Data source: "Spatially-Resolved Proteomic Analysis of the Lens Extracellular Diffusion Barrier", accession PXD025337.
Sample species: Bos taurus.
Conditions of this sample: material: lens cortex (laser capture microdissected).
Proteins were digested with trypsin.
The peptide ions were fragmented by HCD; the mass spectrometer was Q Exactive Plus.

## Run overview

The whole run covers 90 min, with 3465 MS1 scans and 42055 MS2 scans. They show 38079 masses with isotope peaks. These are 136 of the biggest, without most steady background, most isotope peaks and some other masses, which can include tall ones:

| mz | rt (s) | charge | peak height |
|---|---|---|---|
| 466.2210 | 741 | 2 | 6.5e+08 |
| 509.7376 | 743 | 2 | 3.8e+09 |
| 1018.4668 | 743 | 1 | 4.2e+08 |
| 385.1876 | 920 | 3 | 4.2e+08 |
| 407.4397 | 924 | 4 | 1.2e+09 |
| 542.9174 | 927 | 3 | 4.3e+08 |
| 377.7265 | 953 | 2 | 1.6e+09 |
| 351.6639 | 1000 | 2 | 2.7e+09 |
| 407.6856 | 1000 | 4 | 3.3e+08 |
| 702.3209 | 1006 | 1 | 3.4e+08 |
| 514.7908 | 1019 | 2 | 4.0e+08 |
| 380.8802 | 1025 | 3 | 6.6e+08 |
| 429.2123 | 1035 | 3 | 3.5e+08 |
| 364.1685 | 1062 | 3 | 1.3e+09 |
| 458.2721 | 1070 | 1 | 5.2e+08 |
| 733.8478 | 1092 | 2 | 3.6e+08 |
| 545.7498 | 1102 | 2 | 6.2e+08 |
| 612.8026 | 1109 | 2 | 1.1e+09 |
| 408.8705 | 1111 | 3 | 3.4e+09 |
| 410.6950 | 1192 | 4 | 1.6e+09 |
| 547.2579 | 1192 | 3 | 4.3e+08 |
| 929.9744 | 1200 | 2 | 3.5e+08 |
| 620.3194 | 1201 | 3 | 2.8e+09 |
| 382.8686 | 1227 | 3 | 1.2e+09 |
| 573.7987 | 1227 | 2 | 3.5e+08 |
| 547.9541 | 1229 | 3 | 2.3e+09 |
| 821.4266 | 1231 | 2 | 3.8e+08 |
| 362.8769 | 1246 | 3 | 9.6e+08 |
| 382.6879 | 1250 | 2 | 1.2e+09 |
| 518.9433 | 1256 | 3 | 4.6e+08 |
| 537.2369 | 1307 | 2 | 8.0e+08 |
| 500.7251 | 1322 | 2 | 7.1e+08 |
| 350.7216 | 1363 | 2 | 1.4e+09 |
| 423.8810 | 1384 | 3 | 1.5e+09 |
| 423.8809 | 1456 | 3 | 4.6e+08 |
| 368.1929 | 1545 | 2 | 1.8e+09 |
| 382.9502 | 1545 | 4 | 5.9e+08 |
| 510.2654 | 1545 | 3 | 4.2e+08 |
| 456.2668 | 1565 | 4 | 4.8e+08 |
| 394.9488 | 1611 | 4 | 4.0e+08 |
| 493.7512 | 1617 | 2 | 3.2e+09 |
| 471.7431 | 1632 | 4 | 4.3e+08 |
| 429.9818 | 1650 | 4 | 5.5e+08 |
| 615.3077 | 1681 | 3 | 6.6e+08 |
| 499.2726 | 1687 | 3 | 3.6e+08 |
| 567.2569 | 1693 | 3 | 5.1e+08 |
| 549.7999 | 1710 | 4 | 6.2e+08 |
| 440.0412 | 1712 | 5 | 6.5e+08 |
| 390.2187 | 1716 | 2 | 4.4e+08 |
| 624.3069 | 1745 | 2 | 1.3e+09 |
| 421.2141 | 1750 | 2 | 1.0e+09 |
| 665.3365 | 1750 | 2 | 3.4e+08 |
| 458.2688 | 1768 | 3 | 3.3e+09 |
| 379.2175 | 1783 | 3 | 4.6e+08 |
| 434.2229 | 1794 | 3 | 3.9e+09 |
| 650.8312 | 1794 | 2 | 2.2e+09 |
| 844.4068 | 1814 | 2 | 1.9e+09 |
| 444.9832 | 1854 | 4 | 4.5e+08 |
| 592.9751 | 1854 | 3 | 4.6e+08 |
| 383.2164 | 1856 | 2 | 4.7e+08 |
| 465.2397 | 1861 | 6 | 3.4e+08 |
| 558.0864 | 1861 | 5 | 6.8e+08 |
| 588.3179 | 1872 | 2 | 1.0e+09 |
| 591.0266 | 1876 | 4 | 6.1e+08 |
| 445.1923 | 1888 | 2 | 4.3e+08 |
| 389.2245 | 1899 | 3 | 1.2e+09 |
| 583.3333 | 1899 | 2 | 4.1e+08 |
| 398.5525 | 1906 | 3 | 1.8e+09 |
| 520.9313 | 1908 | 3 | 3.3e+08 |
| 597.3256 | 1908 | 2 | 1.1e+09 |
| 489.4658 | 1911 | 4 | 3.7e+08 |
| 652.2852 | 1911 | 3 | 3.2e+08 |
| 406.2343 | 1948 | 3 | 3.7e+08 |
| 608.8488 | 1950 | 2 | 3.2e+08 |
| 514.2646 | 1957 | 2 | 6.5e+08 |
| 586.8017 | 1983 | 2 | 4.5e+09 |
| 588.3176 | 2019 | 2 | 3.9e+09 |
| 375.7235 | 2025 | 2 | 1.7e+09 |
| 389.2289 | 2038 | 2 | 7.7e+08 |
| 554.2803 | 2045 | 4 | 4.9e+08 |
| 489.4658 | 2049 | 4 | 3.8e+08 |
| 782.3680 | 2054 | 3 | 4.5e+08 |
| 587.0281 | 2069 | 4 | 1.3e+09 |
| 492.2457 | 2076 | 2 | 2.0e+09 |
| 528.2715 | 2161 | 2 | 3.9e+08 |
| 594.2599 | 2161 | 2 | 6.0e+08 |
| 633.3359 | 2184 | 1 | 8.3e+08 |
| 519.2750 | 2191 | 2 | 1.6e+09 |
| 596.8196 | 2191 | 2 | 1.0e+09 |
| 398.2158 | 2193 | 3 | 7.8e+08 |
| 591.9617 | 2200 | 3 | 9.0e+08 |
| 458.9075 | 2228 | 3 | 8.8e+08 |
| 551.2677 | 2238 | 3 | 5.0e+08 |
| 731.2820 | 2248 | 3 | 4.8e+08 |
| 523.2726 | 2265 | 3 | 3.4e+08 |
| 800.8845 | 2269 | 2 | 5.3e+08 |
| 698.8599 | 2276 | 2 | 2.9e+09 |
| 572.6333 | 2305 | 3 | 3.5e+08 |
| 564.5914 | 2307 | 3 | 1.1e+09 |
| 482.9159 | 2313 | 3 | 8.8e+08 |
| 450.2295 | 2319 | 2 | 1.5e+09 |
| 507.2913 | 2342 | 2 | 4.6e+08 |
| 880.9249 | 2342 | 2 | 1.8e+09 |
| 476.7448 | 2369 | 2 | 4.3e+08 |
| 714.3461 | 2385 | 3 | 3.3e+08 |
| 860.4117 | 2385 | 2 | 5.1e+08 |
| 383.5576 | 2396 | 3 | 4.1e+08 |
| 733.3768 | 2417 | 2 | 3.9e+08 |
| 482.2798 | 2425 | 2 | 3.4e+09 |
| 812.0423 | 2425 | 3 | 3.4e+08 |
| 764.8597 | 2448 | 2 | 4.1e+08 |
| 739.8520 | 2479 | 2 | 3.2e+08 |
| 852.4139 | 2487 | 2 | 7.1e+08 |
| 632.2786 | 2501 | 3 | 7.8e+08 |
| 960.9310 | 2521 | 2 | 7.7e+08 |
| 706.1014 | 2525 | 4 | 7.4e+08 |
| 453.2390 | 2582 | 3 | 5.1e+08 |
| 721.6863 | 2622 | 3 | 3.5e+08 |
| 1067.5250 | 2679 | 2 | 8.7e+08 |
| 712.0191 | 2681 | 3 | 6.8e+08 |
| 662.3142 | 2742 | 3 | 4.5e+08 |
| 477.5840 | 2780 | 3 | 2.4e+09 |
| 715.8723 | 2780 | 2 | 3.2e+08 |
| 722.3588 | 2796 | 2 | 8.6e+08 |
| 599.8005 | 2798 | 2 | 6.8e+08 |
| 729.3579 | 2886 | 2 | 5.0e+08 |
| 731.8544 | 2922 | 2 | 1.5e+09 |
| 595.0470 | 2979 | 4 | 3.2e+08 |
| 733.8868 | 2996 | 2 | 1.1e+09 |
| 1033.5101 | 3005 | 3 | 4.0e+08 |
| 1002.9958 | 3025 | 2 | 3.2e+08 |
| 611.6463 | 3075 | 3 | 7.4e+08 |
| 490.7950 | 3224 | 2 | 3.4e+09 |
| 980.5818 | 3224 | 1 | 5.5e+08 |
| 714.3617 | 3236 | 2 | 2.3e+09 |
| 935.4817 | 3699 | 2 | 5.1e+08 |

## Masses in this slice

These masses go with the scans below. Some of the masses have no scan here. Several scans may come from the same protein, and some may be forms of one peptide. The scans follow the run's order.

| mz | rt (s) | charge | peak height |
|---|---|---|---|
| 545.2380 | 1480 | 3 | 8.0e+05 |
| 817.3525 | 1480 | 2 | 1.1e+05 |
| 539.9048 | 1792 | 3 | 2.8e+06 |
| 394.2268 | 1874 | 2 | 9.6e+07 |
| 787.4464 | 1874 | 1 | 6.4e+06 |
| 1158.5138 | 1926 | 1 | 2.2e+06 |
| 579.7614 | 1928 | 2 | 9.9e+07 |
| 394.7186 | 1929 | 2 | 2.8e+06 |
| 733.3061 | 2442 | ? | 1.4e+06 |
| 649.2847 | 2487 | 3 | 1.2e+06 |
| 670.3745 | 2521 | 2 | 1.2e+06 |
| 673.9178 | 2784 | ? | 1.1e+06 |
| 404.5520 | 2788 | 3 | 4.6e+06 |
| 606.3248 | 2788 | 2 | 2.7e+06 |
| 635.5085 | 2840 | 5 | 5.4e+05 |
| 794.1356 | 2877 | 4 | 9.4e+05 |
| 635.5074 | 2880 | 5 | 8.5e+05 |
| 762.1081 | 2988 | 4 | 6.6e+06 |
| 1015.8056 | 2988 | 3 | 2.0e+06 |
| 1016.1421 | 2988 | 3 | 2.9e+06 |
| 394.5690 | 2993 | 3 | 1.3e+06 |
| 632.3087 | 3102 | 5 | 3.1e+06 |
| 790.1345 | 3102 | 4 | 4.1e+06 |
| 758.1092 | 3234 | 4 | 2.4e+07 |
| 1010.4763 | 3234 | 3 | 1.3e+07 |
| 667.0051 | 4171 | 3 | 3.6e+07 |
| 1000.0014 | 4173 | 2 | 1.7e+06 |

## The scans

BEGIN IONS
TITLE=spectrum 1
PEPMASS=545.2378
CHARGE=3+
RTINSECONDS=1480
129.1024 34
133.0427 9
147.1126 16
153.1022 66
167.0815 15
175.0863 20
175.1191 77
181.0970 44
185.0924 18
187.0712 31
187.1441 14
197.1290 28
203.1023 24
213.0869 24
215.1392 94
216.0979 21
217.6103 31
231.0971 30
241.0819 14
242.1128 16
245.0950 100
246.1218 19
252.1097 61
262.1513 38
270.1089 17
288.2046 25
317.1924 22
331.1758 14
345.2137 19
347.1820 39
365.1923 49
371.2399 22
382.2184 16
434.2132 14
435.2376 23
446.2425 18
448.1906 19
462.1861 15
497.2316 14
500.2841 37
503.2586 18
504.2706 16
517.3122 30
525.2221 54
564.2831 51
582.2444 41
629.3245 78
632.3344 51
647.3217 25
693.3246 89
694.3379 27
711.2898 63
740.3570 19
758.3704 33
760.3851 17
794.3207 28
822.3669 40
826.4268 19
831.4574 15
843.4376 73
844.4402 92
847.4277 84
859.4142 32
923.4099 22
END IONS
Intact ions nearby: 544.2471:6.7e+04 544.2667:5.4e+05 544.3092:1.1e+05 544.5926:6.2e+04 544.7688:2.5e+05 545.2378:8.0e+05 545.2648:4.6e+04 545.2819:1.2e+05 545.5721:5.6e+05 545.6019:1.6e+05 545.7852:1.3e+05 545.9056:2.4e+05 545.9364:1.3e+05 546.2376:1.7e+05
Best match: HNLC(+57.02)GETEEEM(+15.99)IR, 0.99
Assignments: 133.0427 (immonium C(cam)), 175.1191 (y1), 252.1097 (b2), 288.2046 (y2), 347.1820 (b3-H2O), 365.1923 (b3), 371.2399 (y3-CH4SO), 435.2376 (y3), 462.1861 (b8-H2O 2+), 497.2316 (a4), 500.2841 (y4-CH4SO), 525.2221 (b4), 564.2831 (y4), 582.2444 (b5), 629.3245 (y5-CH4SO), 693.3246 (y5), 711.2898 (b6), 758.3704 (y6-CH4SO), 794.3207 (b7-H2O), 822.3669 (y6), 859.4142 (y7-CH4SO), 923.4099 (y7)

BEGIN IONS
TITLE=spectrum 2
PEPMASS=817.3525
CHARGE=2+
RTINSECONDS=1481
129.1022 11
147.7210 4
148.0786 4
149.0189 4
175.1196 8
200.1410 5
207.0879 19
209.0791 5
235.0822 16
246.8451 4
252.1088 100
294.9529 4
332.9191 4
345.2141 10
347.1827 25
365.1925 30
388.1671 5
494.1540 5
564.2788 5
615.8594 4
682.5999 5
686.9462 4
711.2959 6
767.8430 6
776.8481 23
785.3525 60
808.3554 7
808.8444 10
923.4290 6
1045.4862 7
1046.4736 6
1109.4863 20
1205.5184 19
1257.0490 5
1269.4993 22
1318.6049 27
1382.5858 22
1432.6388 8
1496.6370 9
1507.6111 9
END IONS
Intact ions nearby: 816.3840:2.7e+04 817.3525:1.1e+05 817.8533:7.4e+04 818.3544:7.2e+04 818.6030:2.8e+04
The same neutral mass as scan 1, at another charge and at about the same time. Recurring here: scan 1's b2, b3, b6, y1, y4 and y7.
Best match: HNLC(+57.02)GETEEEM(+15.99)IR, 0.99
Assignments: 175.1196 (y1), 235.0822 (b2-NH3), 252.1088 (b2), 347.1827 (b3-H2O), 365.1925 (b3), 388.1671 (int(NLC(+57.02))), 564.2788 (y4), 711.2959 (b6), 785.3525 (precursor-CH4SO 2+), 808.3554 (precursor-H2O 2+), 808.8444 (precursor-NH3 2+), 923.4290 (y7), 1045.4862 (y9-CH4SO), 1109.4863 (y9), 1269.4993 (y10), 1382.5858 (y11), 1432.6388 (y12-CH4SO), 1496.6370 (y12)

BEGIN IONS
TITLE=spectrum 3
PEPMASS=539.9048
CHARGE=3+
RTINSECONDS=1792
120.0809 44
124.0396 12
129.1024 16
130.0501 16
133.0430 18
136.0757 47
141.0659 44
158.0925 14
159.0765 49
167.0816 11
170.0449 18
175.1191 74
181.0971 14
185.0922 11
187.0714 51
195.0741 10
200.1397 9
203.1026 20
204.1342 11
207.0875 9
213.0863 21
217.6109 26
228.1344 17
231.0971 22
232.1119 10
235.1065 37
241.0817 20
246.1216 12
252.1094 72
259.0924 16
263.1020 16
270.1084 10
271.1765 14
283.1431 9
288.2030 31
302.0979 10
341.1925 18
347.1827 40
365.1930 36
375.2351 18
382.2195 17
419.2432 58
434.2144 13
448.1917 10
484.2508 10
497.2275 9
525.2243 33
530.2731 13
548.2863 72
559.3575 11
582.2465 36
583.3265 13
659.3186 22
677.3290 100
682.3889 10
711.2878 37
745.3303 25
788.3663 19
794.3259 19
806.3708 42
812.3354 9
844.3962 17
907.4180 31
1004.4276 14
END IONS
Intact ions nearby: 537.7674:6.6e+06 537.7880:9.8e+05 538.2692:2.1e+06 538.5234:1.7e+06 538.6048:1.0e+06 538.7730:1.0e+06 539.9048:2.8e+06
Against scan 2, this peptide measures about 16.00 Da lighter. The peaks in common include that scan's b2, b3, b6 and y1. Shifted by that mass: scan 2's y4 to 548.2863, y7 to 907.4180.
Best match: HNLC(+57.02)GETEEEMIR, 0.99
Assignments: 133.0430 (immonium C(cam)), 158.0925 (y1-NH3), 159.0765 (int(GE-CO)), 175.1191 (y1), 187.0714 (int(GE)), 200.1397 (int(NL-CO)), 203.1026 (int(ET-CO)), 213.0863 (int(ET-H2O)), 228.1344 (int(NL)), 231.0971 (int(ET)), 241.0817 (int(EE-H2O)), 252.1094 (b2), 259.0924 (int(EE)), 271.1765 (y2-NH3), 288.2030 (y2), 347.1827 (b3-H2O), 365.1930 (b3), 419.2432 (y3), 497.2275 (a4), 525.2243 (b4), 530.2731 (y4-H2O), 548.2863 (y4), 582.2465 (b5), 659.3186 (y5-H2O), 677.3290 (y5), 711.2878 (b6), 788.3663 (y6-H2O), 794.3259 (b7-H2O), 806.3708 (y6), 812.3354 (b7), 907.4180 (y7)

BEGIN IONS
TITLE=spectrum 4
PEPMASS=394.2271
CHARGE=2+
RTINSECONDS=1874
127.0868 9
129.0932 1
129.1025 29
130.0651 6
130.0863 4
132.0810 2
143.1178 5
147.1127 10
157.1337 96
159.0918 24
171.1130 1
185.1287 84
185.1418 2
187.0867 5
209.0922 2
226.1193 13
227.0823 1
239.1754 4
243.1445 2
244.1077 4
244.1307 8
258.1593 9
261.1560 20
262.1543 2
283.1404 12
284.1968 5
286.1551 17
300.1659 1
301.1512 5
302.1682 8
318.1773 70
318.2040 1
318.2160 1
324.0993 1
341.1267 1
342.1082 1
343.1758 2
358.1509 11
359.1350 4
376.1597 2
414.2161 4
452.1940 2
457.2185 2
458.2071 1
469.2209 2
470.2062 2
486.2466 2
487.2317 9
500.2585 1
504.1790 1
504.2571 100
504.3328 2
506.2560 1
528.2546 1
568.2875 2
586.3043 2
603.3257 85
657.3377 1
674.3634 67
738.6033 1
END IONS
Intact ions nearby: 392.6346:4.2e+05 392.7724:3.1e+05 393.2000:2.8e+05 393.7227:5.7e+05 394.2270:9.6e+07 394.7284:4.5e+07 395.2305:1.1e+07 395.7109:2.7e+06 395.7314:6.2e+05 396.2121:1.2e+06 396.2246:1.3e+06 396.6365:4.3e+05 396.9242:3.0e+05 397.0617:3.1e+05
Best match: LAVWGNK, 0.99
Assignments: 129.1025 (y1-H2O), 130.0863 (y1-NH3), 143.1178 (int(AV-CO)), 147.1127 (y1), 157.1337 (a2), 159.0918 (immonium W), 171.1130 (int(AV)), 185.1287 (b2), 243.1445 (y2-H2O), 244.1077 (int(WG)), 244.1307 (y2-NH3), 258.1593 (int(VW-CO)), 261.1560 (y2), 284.1968 (b3), 286.1551 (int(VW)), 300.1659 (y3-H2O), 301.1512 (y3-NH3), 302.1682 (y5 2+), 318.1773 (y3), 343.1758 (int(VWG)), 358.1509 (int(WGN)), 414.2161 (int(AVWG)), 457.2185 (int(VWGN)), 486.2466 (y4-H2O), 487.2317 (y4-NH3), 504.2571 (y4), 586.3043 (y5-NH3), 603.3257 (y5), 657.3377 (y6-NH3), 674.3634 (y6)

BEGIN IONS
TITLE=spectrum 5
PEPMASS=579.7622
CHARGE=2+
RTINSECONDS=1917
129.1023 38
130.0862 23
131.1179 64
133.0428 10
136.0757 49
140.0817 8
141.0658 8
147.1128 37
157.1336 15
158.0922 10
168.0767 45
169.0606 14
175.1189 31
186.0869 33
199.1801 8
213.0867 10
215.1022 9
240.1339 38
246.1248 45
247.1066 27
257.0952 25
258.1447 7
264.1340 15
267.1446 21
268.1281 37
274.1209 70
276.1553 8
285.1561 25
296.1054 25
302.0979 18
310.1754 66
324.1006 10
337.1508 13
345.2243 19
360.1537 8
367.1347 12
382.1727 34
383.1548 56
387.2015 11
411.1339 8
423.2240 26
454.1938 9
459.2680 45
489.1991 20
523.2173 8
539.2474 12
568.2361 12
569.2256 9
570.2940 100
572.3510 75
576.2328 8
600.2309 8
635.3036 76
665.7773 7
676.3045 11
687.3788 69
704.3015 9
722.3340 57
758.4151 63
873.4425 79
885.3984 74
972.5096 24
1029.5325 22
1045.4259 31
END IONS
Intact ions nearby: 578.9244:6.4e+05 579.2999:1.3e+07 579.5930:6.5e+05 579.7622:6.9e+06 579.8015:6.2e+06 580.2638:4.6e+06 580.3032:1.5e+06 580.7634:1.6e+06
Best match: IC(+57.02)YSPDFEK, 0.99
Assignments: 129.1023 (y1-H2O), 130.0862 (y1-NH3), 133.0428 (immonium C(cam)), 136.0757 (immonium Y), 147.1128 (y1), 246.1248 (a2), 258.1447 (y2-H2O), 274.1209 (b2), 276.1553 (y2), 360.1537 (int(PDF)), 411.1339 (int(C(+57.02)YS)), 423.2240 (y3), 489.1991 (int(PDFE)), 523.2173 (y8 2+), 635.3036 (y5), 722.3340 (y6), 885.3984 (y7), 1045.4259 (y8)

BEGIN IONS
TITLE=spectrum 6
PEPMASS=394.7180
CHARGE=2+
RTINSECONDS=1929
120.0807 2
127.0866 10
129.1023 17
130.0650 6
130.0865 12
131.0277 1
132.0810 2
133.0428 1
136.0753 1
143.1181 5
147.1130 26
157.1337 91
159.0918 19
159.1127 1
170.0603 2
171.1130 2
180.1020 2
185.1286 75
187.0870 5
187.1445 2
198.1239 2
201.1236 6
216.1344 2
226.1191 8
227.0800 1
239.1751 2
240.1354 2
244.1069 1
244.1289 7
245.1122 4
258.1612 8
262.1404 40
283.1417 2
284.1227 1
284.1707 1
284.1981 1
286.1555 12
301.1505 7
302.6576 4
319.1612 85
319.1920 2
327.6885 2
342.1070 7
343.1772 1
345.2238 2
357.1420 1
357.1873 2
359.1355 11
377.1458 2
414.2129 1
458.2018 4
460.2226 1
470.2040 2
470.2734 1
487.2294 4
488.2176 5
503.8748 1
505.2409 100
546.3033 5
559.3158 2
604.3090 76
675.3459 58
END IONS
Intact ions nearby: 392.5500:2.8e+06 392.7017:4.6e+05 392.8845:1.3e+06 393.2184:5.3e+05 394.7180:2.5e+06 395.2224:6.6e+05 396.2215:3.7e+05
Against scan 4, the neutral mass is about 0.98 Da heavier. The peaks in common include scan 4's b2, b3 and y1. Shifted by that mass, divided by the ion's charge: that scan's y2 to 262.1404, y3 to 319.1612, y4 to 505.2409, y5 to 604.3090, y5 2+ to 302.6576.
Best match: LAVWGN(+0.98)K, 0.99
Assignments: 129.1023 (y1-H2O), 130.0865 (y1-NH3), 143.1181 (int(AV-CO)), 147.1130 (y1), 157.1337 (a2), 159.0918 (immonium W), 171.1130 (int(AV)), 185.1286 (b2), 244.1069 (int(WG)), 244.1289 (y2-H2O), 245.1122 (y2-NH3), 258.1612 (int(VW-CO)), 262.1404 (y2), 284.1981 (b3), 286.1555 (int(VW)), 301.1505 (y3-H2O), 302.6576 (y5 2+), 319.1612 (y3), 343.1772 (int(VWG)), 359.1355 (int(WGN(+0.98))), 414.2129 (int(AVWG)), 458.2018 (int(VWGN(+0.98))), 470.2734 (b4), 487.2294 (y4-H2O), 488.2176 (y4-NH3), 505.2409 (y4), 604.3090 (y5), 675.3459 (y6)

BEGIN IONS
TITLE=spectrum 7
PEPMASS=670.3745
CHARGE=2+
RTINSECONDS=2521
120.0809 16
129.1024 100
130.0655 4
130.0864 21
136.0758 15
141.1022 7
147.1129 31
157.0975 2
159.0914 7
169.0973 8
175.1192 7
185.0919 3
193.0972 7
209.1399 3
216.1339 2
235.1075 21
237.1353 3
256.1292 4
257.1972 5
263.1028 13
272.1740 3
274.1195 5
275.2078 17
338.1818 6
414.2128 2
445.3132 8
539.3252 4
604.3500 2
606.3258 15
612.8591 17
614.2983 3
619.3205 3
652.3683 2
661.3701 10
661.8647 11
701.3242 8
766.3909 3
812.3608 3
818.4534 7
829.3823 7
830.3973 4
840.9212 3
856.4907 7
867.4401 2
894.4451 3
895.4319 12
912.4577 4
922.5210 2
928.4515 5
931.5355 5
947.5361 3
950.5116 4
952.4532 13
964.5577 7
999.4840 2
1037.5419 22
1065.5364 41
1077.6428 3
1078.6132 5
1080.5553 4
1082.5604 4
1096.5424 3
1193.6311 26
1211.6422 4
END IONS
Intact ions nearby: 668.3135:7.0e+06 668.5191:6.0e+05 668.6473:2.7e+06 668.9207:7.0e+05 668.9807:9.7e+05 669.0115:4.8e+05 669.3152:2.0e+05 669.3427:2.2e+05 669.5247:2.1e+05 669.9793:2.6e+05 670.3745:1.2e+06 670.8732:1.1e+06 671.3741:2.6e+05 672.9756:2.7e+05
Best match: DFISRFEGLKK, 0.99
Assignments: 120.0809 (immonium F), 129.1024 (y1-H2O), 130.0864 (y1-NH3), 147.1129 (y1), 235.1075 (a2), 257.1972 (y2-H2O), 263.1028 (b2), 275.2078 (y2), 445.3132 (y4), 539.3252 (y9 2+), 604.3500 (y10-NH3 2+), 612.8591 (y10 2+), 619.3205 (b5), 661.3701 (precursor-H2O 2+), 661.8647 (precursor-NH3 2+), 766.3909 (b6), 867.4401 (a7), 895.4319 (b7), 947.5361 (y8-NH3), 952.4532 (b8), 964.5577 (y8), 1037.5419 (a9), 1065.5364 (b9), 1077.6428 (y9), 1193.6311 (b10)

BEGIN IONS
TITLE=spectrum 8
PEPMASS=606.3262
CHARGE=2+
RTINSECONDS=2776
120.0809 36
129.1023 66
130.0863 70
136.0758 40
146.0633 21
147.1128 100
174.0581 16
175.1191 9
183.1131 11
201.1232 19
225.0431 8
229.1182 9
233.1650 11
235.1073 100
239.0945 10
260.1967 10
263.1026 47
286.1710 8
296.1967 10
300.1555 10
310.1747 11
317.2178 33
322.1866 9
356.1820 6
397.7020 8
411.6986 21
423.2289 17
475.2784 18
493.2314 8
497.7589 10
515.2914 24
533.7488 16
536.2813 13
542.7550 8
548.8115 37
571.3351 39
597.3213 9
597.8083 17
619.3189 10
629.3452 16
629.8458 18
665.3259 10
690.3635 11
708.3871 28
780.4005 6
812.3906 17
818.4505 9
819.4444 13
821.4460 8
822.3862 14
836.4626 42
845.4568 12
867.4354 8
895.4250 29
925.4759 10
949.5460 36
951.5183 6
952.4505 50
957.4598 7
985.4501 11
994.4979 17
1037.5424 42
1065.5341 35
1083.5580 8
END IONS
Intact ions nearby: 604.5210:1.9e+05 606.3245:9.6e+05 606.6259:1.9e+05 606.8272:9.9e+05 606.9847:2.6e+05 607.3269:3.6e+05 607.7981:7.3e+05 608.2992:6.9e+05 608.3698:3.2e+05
Compared with scan 7, this peptide measures about 128.10 Da lighter. The peaks in common include that scan's b2, b5, b7, b8, b9 and y1. Shifted by that mass, divided by the ion's charge: that scan's y4 to 317.2178 (y3 here), y8 to 836.4626 (y7 here), y9 to 949.5460 (y8 here), y9 2+ to 475.2784 (y8 2+ here), y10 2+ to 548.8115 (y9 2+ here).
Best match: DFISRFEGLK, 0.99
Assignments: 120.0809 (immonium F), 129.1023 (y1-H2O), 130.0863 (y1-NH3), 147.1128 (y1), 183.1131 (int(IS-H2O)), 201.1232 (int(IS)), 235.1073 (a2), 260.1967 (y2), 263.1026 (b2), 300.1555 (int(EGL)), 317.2178 (y3), 475.2784 (y8 2+), 548.8115 (y9 2+), 597.3213 (precursor-H2O 2+), 597.8083 (precursor-NH3 2+), 619.3189 (b5), 818.4505 (y7-H2O), 836.4626 (y7), 867.4354 (a7), 895.4250 (b7), 949.5460 (y8), 952.4505 (b8), 1037.5424 (a9), 1065.5341 (b9)

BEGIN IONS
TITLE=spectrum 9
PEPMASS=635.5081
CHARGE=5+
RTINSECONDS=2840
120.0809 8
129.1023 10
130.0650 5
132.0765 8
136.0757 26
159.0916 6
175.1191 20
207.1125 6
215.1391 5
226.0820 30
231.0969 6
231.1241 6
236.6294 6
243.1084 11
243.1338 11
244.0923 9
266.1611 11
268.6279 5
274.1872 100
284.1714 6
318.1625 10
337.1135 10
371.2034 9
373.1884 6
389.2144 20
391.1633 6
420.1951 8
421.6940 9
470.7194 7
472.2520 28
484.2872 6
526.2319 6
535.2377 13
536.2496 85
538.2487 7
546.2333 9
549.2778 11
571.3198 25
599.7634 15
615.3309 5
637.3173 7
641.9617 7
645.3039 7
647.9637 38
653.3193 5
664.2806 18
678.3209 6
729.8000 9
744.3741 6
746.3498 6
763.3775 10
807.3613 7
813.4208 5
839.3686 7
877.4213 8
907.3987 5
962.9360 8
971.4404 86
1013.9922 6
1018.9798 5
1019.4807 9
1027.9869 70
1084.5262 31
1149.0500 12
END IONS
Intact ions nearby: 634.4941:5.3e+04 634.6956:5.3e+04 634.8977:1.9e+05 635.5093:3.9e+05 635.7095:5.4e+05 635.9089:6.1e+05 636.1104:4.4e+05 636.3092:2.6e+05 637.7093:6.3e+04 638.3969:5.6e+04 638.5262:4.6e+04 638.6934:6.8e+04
Best match: KHNLC(+57.02)GETEEEMIRVDILENQVM(+15.99)DVR, 0.99
Assignments: 175.1191 (y1), 215.1391 (int(LE-CO)), 226.0820 (int(EN-H2O)), 231.0969 (int(ET)), 236.6294 (y4-CH4SO 2+), 243.1084 (int(NQ)), 243.1338 (int(LE)), 244.0923 (int(EN)), 266.1611 (b2), 268.6279 (y4 2+), 274.1872 (y2), 318.1625 (y5 2+), 371.2034 (y3-H2O), 373.1884 (y6-H2O 2+), 389.2144 (y3), 420.1951 (b7 2+), 470.7194 (b8 2+), 472.2520 (y4-CH4SO), 484.2872 (int(IRVD)), 526.2319 (b9-H2O 2+), 535.2377 (b9 2+), 536.2496 (y4), 571.3198 (y5-CH4SO), 599.7634 (b10 2+), 647.9637 (b16 3+), 653.3193 (b5), 664.2806 (b11 2+), 729.8000 (b12 2+), 746.3498 (y6-NH3), 763.3775 (y6), 813.4208 (y7-CH4SO), 877.4213 (y7), 962.9360 (b16-NH3 2+), 971.4404 (b16 2+), 1018.9798 (b17-H2O 2+), 1019.4807 (b17-NH3 2+), 1027.9869 (b17 2+), 1084.5262 (b18 2+), 1149.0500 (b19 2+)

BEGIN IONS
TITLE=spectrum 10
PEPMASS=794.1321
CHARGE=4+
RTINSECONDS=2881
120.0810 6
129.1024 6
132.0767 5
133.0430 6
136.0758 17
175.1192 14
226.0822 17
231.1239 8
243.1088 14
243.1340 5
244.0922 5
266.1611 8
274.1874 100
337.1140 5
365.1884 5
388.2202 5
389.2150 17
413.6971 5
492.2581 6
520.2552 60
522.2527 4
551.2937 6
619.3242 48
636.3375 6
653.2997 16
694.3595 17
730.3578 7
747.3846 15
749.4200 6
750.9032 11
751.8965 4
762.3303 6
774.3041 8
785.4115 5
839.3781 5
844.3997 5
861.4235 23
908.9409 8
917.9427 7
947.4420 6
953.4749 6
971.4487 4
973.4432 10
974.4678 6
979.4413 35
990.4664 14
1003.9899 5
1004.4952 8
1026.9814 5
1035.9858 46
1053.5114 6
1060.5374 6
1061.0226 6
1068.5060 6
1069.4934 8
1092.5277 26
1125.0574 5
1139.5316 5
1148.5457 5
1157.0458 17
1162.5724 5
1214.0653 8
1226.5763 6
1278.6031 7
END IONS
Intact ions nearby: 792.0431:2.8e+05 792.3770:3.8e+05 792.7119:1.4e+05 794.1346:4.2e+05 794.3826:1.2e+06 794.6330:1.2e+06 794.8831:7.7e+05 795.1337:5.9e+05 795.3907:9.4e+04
Same neutral mass as scan 9, in a different charge state. A modification may sit on another residue here, which would move the fragments between the two sites. Shared peaks include scan 9's b2, y1, y2 and y3.
Best match: KHNLC(+57.02)GETEEEM(+15.99)IRVDILENQVMDVR, 0.99
Assignments: 133.0430 (immonium C(cam)), 175.1192 (y1), 226.0822 (int(EN-H2O)), 243.1088 (int(NQ)), 243.1340 (int(LE)), 244.0922 (int(EN)), 266.1611 (b2), 274.1874 (y2), 365.1884 (y6-H2O 2+), 389.2150 (y3), 520.2552 (y4), 619.3242 (y5), 653.2997 (b16 3+), 730.3578 (y6-NH3), 747.3846 (y6), 785.4115 (y13-NH3 2+), 839.3781 (b7), 844.3997 (y7-NH3), 861.4235 (y7), 973.4432 (y8-NH3), 979.4413 (b16 2+), 990.4664 (y8), 1026.9814 (b17-H2O 2+), 1035.9858 (b17 2+), 1092.5277 (b18 2+), 1148.5457 (b19-NH3 2+), 1157.0458 (b19 2+), 1214.0653 (b20 2+)

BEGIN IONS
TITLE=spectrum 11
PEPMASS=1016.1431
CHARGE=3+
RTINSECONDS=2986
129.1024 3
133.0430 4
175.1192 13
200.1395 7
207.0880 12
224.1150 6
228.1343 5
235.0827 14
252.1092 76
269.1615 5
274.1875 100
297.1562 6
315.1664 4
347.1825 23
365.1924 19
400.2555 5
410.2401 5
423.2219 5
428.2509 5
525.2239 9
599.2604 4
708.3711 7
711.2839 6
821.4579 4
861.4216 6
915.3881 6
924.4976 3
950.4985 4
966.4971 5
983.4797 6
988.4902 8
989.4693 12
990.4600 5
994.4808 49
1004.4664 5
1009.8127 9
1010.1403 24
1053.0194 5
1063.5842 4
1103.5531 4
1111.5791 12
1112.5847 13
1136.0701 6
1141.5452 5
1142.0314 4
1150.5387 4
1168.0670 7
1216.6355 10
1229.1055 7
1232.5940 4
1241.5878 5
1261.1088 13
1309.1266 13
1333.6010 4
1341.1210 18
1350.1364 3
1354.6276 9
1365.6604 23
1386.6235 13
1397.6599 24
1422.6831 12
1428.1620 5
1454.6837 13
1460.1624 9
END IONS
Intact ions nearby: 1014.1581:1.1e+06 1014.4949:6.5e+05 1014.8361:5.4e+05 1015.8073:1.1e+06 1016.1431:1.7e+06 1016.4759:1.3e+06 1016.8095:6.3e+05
Best match: HNLC(+57.02)GETEEEM(+15.99)IRVDILENQVMDVR isolated at M+1, 0.99
Assignments: 133.0430 (immonium C(cam)), 175.1192 (y1), 200.1395 (int(NL-CO)), 224.1150 (a2), 228.1343 (int(NL)), 235.0827 (b2-NH3), 252.1092 (b2), 274.1875 (y2), 347.1825 (b3-H2O), 365.1924 (b3), 525.2239 (b4), 711.2839 (b6), 861.4216 (y7), 915.3881 (b15 2+), 988.4902 (y16 2+), 990.4600 (y8), 994.4808 (precursor-CH4SO 3+), 1009.8127 (precursor-H2O 3+), 1010.1403 (precursor-NH3 3+), 1053.0194 (y17 2+), 1103.5531 (y9), 1136.0701 (y19-CH4SO 2+), 1168.0670 (y19 2+), 1216.6355 (y10), 1229.1055 (y21-CH4SO 2+), 1232.5940 (y20 2+), 1261.1088 (y21 2+), 1341.1210 (y22 2+), 1365.6604 (y23-CH4SO 2+), 1386.6235 (b23 2+), 1397.6599 (y23 2+), 1422.6831 (y24-CH4SO 2+), 1454.6837 (y24 2+)

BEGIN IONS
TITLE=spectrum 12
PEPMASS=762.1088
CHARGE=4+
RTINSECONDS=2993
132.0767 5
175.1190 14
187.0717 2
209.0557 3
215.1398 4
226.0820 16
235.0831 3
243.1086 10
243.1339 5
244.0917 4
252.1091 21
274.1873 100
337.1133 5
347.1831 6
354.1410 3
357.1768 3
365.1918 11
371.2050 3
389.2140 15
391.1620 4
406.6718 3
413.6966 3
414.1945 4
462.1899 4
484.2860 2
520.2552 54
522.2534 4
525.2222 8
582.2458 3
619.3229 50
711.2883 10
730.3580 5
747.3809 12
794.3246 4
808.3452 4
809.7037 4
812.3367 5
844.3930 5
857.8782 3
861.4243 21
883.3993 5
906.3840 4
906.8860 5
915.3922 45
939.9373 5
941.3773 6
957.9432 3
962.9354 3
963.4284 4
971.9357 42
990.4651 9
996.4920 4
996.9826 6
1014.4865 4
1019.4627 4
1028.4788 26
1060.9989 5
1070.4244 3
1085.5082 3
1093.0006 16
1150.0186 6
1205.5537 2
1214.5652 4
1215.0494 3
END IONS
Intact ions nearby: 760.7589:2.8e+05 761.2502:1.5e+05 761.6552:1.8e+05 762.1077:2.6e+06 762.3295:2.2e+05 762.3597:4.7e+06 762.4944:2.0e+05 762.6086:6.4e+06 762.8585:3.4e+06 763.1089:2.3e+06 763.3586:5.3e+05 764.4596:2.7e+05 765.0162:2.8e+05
Relative to scan 10, this peptide measures about 128.09 Da lighter. Recurring here: that scan's y1, y2, y3, y4, y5, y6, y7 and y8. Shifted by that mass, divided by the ion's charge: that scan's b7 to 711.2883 (b6 here), b16 2+ to 915.3922 (b15 2+ here), b17 2+ to 971.9357 (b16 2+ here), b18 2+ to 1028.4788 (b17 2+ here), b19 2+ to 1093.0006 (b18 2+ here).
Best match: HNLC(+57.02)GETEEEM(+15.99)IRVDILENQVMDVR, 0.99
Assignments: 175.1190 (y1), 187.0717 (int(GE)), 215.1398 (int(LE-CO)), 226.0820 (int(EN-H2O)), 235.0831 (b2-NH3), 243.1086 (int(NQ)), 243.1339 (int(LE)), 244.0917 (int(EN)), 252.1091 (b2), 274.1873 (y2), 347.1831 (b3-H2O), 357.1768 (int(LEN)), 365.1918 (b3), 371.2050 (y3-H2O), 389.2140 (y3), 406.6718 (b7 2+), 462.1899 (b8-H2O 2+), 484.2860 (int(IRVD)), 520.2552 (y4), 525.2222 (b4), 582.2458 (b5), 619.3229 (y5), 711.2883 (b6), 730.3580 (y6-NH3), 747.3809 (y6), 794.3246 (b7-H2O), 808.3452 (b13 2+), 809.7037 (b20 3+), 812.3367 (b7), 844.3930 (y7-NH3), 857.8782 (b14 2+), 861.4243 (y7), 906.3840 (b15-H2O 2+), 906.8860 (b15-NH3 2+), 915.3922 (b15 2+), 941.3773 (b8), 962.9354 (b16-H2O 2+), 963.4284 (b16-NH3 2+), 971.9357 (b16 2+), 990.4651 (y8), 1019.4627 (b17-H2O 2+), 1028.4788 (b17 2+), 1070.4244 (b9), 1093.0006 (b18 2+), 1150.0186 (b19 2+)

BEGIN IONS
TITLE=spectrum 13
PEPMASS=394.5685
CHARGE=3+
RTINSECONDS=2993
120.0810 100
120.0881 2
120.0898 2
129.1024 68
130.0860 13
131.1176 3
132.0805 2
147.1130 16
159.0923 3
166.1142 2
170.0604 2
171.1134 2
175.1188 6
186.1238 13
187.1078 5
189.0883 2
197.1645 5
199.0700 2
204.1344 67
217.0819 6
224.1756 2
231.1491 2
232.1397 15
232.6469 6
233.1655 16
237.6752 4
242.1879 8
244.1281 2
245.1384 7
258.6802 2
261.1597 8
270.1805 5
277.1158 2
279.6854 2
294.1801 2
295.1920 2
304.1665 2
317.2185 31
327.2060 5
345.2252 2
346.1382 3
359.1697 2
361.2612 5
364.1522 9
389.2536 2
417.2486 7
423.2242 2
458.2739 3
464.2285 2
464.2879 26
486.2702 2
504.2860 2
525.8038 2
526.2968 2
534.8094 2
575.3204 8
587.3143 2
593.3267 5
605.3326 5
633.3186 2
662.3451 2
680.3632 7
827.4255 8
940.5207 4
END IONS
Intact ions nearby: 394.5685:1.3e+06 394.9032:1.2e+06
Best match: IKLFSEFLGK, 0.99
Assignments: 120.0810 (immonium F), 129.1024 (y1-H2O), 130.0860 (y1-NH3), 147.1130 (y1), 171.1134 (int(LG)), 186.1238 (y2-H2O), 187.1078 (y2-NH3), 189.0883 (int(SE-CO)), 199.0700 (int(SE-H2O)), 204.1344 (y2), 217.0819 (int(SE)), 224.1756 (b2-H2O), 232.6469 (y4 2+), 233.1655 (int(LF-CO)), 242.1879 (b2), 261.1597 (int(LF)), 295.1920 (b5 2+), 317.2185 (y3), 346.1382 (int(FSE-H2O)), 364.1522 (int(FSE)), 389.2536 (int(KLF)), 464.2879 (y4), 525.8038 (y9-H2O 2+), 526.2968 (y9-NH3 2+), 534.8094 (y9 2+), 575.3204 (y5-H2O), 593.3267 (y5), 662.3451 (y6-H2O), 680.3632 (y6), 827.4255 (y7), 940.5207 (y8)

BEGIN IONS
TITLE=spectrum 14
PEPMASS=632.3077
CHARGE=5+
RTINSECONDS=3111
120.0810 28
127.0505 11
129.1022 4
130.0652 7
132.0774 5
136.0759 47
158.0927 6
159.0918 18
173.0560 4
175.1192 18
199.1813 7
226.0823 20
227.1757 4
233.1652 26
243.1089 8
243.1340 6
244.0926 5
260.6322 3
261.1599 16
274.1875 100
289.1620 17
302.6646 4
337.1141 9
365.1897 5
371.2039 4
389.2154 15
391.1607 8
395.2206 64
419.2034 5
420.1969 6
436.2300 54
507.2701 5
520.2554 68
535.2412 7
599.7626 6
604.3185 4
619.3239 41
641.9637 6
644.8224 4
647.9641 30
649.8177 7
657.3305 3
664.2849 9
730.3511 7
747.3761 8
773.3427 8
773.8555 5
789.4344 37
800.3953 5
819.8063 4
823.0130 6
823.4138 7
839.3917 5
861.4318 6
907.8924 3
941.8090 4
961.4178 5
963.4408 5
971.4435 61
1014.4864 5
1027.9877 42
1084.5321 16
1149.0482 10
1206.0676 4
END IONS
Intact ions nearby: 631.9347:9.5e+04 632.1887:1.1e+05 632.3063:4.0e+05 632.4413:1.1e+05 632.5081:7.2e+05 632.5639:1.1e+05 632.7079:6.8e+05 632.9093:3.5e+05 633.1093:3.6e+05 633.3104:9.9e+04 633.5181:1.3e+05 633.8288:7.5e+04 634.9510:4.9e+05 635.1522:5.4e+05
Against scan 10, the neutral mass is about 16.00 Da lighter. Recurring here: that scan's b7, y1, y2, y3, y4, y5, y6 and y7. Moved by the same mass, divided by the ion's charge: scan 10's b16 2+ to 971.4435, b16 3+ to 647.9641, b17 2+ to 1027.9877, b18 2+ to 1084.5321, b19 2+ to 1149.0482.
Best match: KHNLC(+57.02)GETEEEMIRVDILENQVMDVR, 0.99
Assignments: 158.0927 (y1-NH3), 175.1192 (y1), 199.1813 (int(IL-CO)), 226.0823 (int(EN-H2O)), 227.1757 (int(IL)), 243.1089 (int(NQ)), 243.1340 (int(LE)), 244.0926 (int(EN)), 260.6322 (y4 2+), 274.1875 (y2), 365.1897 (y6-H2O 2+), 371.2039 (y3-H2O), 389.2154 (y3), 420.1969 (b7 2+), 520.2554 (y4), 535.2412 (b9 2+), 599.7626 (b10 2+), 619.3239 (y5), 647.9641 (b16 3+), 657.3305 (y11-H2O 2+), 664.2849 (b11 2+), 730.3511 (y6-NH3), 747.3761 (y6), 839.3917 (b7), 861.4318 (y7), 971.4435 (b16 2+), 1027.9877 (b17 2+), 1084.5321 (b18 2+), 1149.0482 (b19 2+), 1206.0676 (b20 2+)

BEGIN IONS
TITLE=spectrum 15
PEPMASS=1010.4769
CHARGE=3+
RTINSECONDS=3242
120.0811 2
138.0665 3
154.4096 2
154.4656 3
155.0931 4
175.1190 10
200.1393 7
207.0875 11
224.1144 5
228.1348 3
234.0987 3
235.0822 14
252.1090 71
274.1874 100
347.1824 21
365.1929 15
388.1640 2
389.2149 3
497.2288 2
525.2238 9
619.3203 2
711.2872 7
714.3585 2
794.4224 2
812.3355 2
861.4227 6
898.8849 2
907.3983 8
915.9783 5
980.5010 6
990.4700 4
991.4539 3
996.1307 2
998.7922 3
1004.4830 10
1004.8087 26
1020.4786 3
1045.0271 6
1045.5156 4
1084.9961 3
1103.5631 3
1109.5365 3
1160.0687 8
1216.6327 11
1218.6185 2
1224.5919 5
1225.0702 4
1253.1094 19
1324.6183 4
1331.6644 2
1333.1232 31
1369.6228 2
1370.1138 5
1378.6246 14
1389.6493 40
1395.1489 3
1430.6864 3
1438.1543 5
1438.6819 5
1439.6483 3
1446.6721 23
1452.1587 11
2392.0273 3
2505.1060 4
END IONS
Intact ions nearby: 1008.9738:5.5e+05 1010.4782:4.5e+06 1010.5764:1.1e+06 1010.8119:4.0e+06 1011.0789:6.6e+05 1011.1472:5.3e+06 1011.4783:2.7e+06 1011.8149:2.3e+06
Compared with scan 12, the neutral mass is about 16.00 Da lighter. Recurring here: that scan's b6, b7, y1, y2, y3, y5, y7 and y8. Moved by the same mass, divided by the ion's charge: that scan's b15 2+ to 907.3983, b17 2+ to 1020.4786, b18 2+ to 1084.9961.
Best match: HNLC(+57.02)GETEEEMIRVDILENQVMDVR, 0.99
Assignments: 175.1190 (y1), 200.1393 (int(NL-CO)), 224.1144 (a2), 228.1348 (int(NL)), 234.0987 (b2-H2O), 235.0822 (b2-NH3), 252.1090 (b2), 274.1874 (y2), 347.1824 (b3-H2O), 365.1929 (b3), 388.1640 (int(NLC(+57.02))), 389.2149 (y3), 497.2288 (a4), 525.2238 (b4), 619.3203 (y5), 711.2872 (b6), 812.3355 (b7), 861.4227 (y7), 898.8849 (b15-NH3 2+), 907.3983 (b15 2+), 915.9783 (y15 2+), 980.5010 (y16 2+), 990.4700 (y8), 1004.4830 (precursor-H2O 3+), 1004.8087 (precursor-NH3 3+), 1020.4786 (b17 2+), 1045.0271 (y17 2+), 1084.9961 (b18 2+), 1103.5631 (y9), 1109.5365 (y18 2+), 1160.0687 (y19 2+), 1216.6327 (y10), 1224.5919 (y20 2+), 1253.1094 (y21 2+), 1324.6183 (y22-NH3 2+), 1331.6644 (y11), 1333.1232 (y22 2+), 1369.6228 (b23-H2O 2+), 1370.1138 (b23-NH3 2+), 1378.6246 (b23 2+), 1389.6493 (y23 2+), 1438.1543 (y24-NH3 2+), 1446.6721 (y24 2+)

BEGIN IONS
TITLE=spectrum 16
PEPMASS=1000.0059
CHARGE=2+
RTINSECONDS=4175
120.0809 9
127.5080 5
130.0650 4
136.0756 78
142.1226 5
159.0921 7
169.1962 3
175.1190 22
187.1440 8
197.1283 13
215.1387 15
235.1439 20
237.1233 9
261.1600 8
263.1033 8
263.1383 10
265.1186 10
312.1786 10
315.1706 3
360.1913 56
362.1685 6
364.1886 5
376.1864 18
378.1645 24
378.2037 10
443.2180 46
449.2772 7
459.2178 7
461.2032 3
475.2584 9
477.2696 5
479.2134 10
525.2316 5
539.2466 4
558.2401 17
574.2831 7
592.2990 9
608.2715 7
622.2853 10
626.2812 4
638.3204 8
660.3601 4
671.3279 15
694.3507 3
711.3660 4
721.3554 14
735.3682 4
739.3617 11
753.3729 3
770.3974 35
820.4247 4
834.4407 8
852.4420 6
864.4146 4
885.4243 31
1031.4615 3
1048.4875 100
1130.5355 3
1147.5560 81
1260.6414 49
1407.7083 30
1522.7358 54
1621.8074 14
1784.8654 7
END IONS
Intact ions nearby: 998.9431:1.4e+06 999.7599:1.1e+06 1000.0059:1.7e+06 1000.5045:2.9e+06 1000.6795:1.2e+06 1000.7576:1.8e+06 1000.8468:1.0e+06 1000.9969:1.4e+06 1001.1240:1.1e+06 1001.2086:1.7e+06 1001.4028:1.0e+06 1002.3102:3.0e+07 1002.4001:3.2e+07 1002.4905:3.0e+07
Best match: LTYVDFLVYDVLDMHR, 0.99
Assignments: 120.0809 (immonium F), 136.0756 (immonium Y), 175.1190 (y1), 187.1440 (a2), 197.1283 (b2-H2O), 215.1387 (b2), 235.1439 (int(YV-CO)), 237.1233 (int(TY-CO)), 261.1600 (int(FL)), 263.1033 (int(DF)), 263.1383 (int(YV)), 265.1186 (int(TY)), 312.1786 (y2), 360.1913 (b3-H2O), 362.1685 (int(VDF)), 364.1886 (int(TYV)), 376.1864 (int(DFL)), 378.1645 (int(YVD)), 378.2037 (b3), 443.2180 (y3), 449.2772 (a4), 475.2584 (int(VDFL)), 477.2696 (b4), 479.2134 (int(TYVD)), 525.2316 (int(YVDF)), 558.2401 (y4), 574.2831 (y9 2+), 592.2990 (b5), 671.3279 (y5), 711.3660 (a6), 721.3554 (b6-H2O), 739.3617 (b6), 753.3729 (y6-NH3), 770.3974 (y6), 834.4407 (b7-H2O), 852.4420 (b7), 885.4243 (y7), 1031.4615 (y8-NH3), 1048.4875 (y8), 1130.5355 (y9-NH3), 1147.5560 (y9), 1260.6414 (y10), 1407.7083 (y11), 1522.7358 (y12), 1621.8074 (y13), 1784.8654 (y14)

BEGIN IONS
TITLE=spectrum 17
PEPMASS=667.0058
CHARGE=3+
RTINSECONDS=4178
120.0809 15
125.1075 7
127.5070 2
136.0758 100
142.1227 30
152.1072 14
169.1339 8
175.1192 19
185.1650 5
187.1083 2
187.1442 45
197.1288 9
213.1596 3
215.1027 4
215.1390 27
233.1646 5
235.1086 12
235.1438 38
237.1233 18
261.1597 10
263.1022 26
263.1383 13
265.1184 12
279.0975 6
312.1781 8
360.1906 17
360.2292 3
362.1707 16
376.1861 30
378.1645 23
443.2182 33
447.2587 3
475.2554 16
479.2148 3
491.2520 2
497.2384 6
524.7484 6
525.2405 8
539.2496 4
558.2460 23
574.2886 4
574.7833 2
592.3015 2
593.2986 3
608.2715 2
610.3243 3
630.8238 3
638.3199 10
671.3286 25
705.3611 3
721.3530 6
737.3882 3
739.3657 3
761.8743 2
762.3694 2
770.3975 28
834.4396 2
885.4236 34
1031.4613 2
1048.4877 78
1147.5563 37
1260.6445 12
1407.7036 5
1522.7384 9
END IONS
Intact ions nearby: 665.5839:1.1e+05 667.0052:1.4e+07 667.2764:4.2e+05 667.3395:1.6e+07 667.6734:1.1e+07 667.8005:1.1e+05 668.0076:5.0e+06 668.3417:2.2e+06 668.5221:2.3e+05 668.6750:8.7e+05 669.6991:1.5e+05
Same neutral mass as scan 16, at another charge and at about the same time. The peaks in common include scan 16's y5, y6, y7, y8, y9, y10, y11 and y12.
Best match: LTYVDFLVYDVLDMHR, 0.99
Assignments: 120.0809 (immonium F), 136.0758 (immonium Y), 175.1192 (y1), 185.1650 (int(LV-CO)), 187.1083 (int(VD-CO)), 187.1442 (a2), 197.1288 (b2-H2O), 213.1596 (int(LV)), 215.1027 (int(VD)), 215.1390 (b2), 233.1646 (int(FL-CO)), 235.1086 (int(DF-CO)), 235.1438 (int(YV-CO)), 237.1233 (int(TY-CO)), 261.1597 (int(FL)), 263.1022 (int(DF)), 263.1383 (int(YV)), 265.1184 (int(TY)), 279.0975 (int(YD)), 312.1781 (y2), 360.1906 (b3-H2O), 360.2292 (int(FLV)), 362.1707 (int(VDF)), 376.1861 (int(DFL)), 378.1645 (int(YVD)), 443.2182 (y3), 475.2554 (int(VDFL)), 479.2148 (int(TYVD)), 491.2520 (int(LVYD)), 524.7484 (y8 2+), 558.2460 (y4), 592.3015 (b5), 630.8238 (y10 2+), 671.3286 (y5), 721.3530 (b6-H2O), 739.3657 (b6), 761.8743 (y12 2+), 762.3694 (y12 2+ M+1), 770.3975 (y6), 834.4396 (b7-H2O), 885.4236 (y7), 1031.4613 (y8-NH3), 1048.4877 (y8), 1147.5563 (y9), 1260.6445 (y10), 1407.7036 (y11), 1522.7384 (y12)

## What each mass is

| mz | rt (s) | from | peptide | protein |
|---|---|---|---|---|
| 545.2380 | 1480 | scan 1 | HNLC(+57.02)GETEEEM(+15.99)IR | GSTM1 |
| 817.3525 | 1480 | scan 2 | HNLC(+57.02)GETEEEM(+15.99)IR | GSTM1 |
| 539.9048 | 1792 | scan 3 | HNLC(+57.02)GETEEEMIR | GSTM1 |
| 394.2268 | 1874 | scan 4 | LAVWGNK | GSTM1 |
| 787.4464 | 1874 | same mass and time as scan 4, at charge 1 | LAVWGNK | GSTM1 |
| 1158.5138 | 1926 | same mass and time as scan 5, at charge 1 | IC(+57.02)YSPDFEK | GSTM1 |
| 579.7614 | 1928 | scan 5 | IC(+57.02)YSPDFEK | GSTM1 |
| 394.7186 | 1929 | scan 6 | LAVWGN(+0.98)K | GSTM1 |
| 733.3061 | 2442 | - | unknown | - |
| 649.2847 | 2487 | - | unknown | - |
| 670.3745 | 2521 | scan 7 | DFISRFEGLKK | GSTM1 |
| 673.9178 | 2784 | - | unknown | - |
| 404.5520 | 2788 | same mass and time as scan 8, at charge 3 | DFISRFEGLK | GSTM1 |
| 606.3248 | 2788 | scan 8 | DFISRFEGLK | GSTM1 |
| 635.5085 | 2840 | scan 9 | KHNLC(+57.02)GETEEEMIRVDILENQVM(+15.99)DVR | GSTM1 |
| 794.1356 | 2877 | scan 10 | KHNLC(+57.02)GETEEEM(+15.99)IRVDILENQVMDVR | GSTM1 |
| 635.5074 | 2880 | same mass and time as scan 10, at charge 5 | KHNLC(+57.02)GETEEEM(+15.99)IRVDILENQVMDVR | GSTM1 |
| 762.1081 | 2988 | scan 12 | HNLC(+57.02)GETEEEM(+15.99)IRVDILENQVMDVR | GSTM1 |
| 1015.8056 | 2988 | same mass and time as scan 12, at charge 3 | HNLC(+57.02)GETEEEM(+15.99)IRVDILENQVMDVR | GSTM1 |
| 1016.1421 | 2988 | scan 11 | HNLC(+57.02)GETEEEM(+15.99)IRVDILENQVMDVR isolated at M+1 | GSTM1 |
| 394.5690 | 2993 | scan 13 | IKLFSEFLGK | GSTM1 |
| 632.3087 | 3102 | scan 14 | KHNLC(+57.02)GETEEEMIRVDILENQVMDVR | GSTM1 |
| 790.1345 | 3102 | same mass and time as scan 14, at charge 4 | KHNLC(+57.02)GETEEEMIRVDILENQVMDVR | GSTM1 |
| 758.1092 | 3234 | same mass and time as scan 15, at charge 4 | HNLC(+57.02)GETEEEMIRVDILENQVMDVR | GSTM1 |
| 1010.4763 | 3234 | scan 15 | HNLC(+57.02)GETEEEMIRVDILENQVMDVR | GSTM1 |
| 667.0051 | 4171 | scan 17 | LTYVDFLVYDVLDMHR | GSTM1 |
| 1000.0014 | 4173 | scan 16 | LTYVDFLVYDVLDMHR | GSTM1 |

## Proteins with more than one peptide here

- Scans 1, 2, 3, 4, 5, 6, 7, 8, 9, 10, 11, 12, 13, 14, 15, 16 and 17: 9 peptides of Glutathione S-transferase Mu 1 (GSTM1, Q9N0V4). These scans cover residues 83-108, 114-122, 135-144, 153-168, 183-193 and 212-218 of its 218 residues.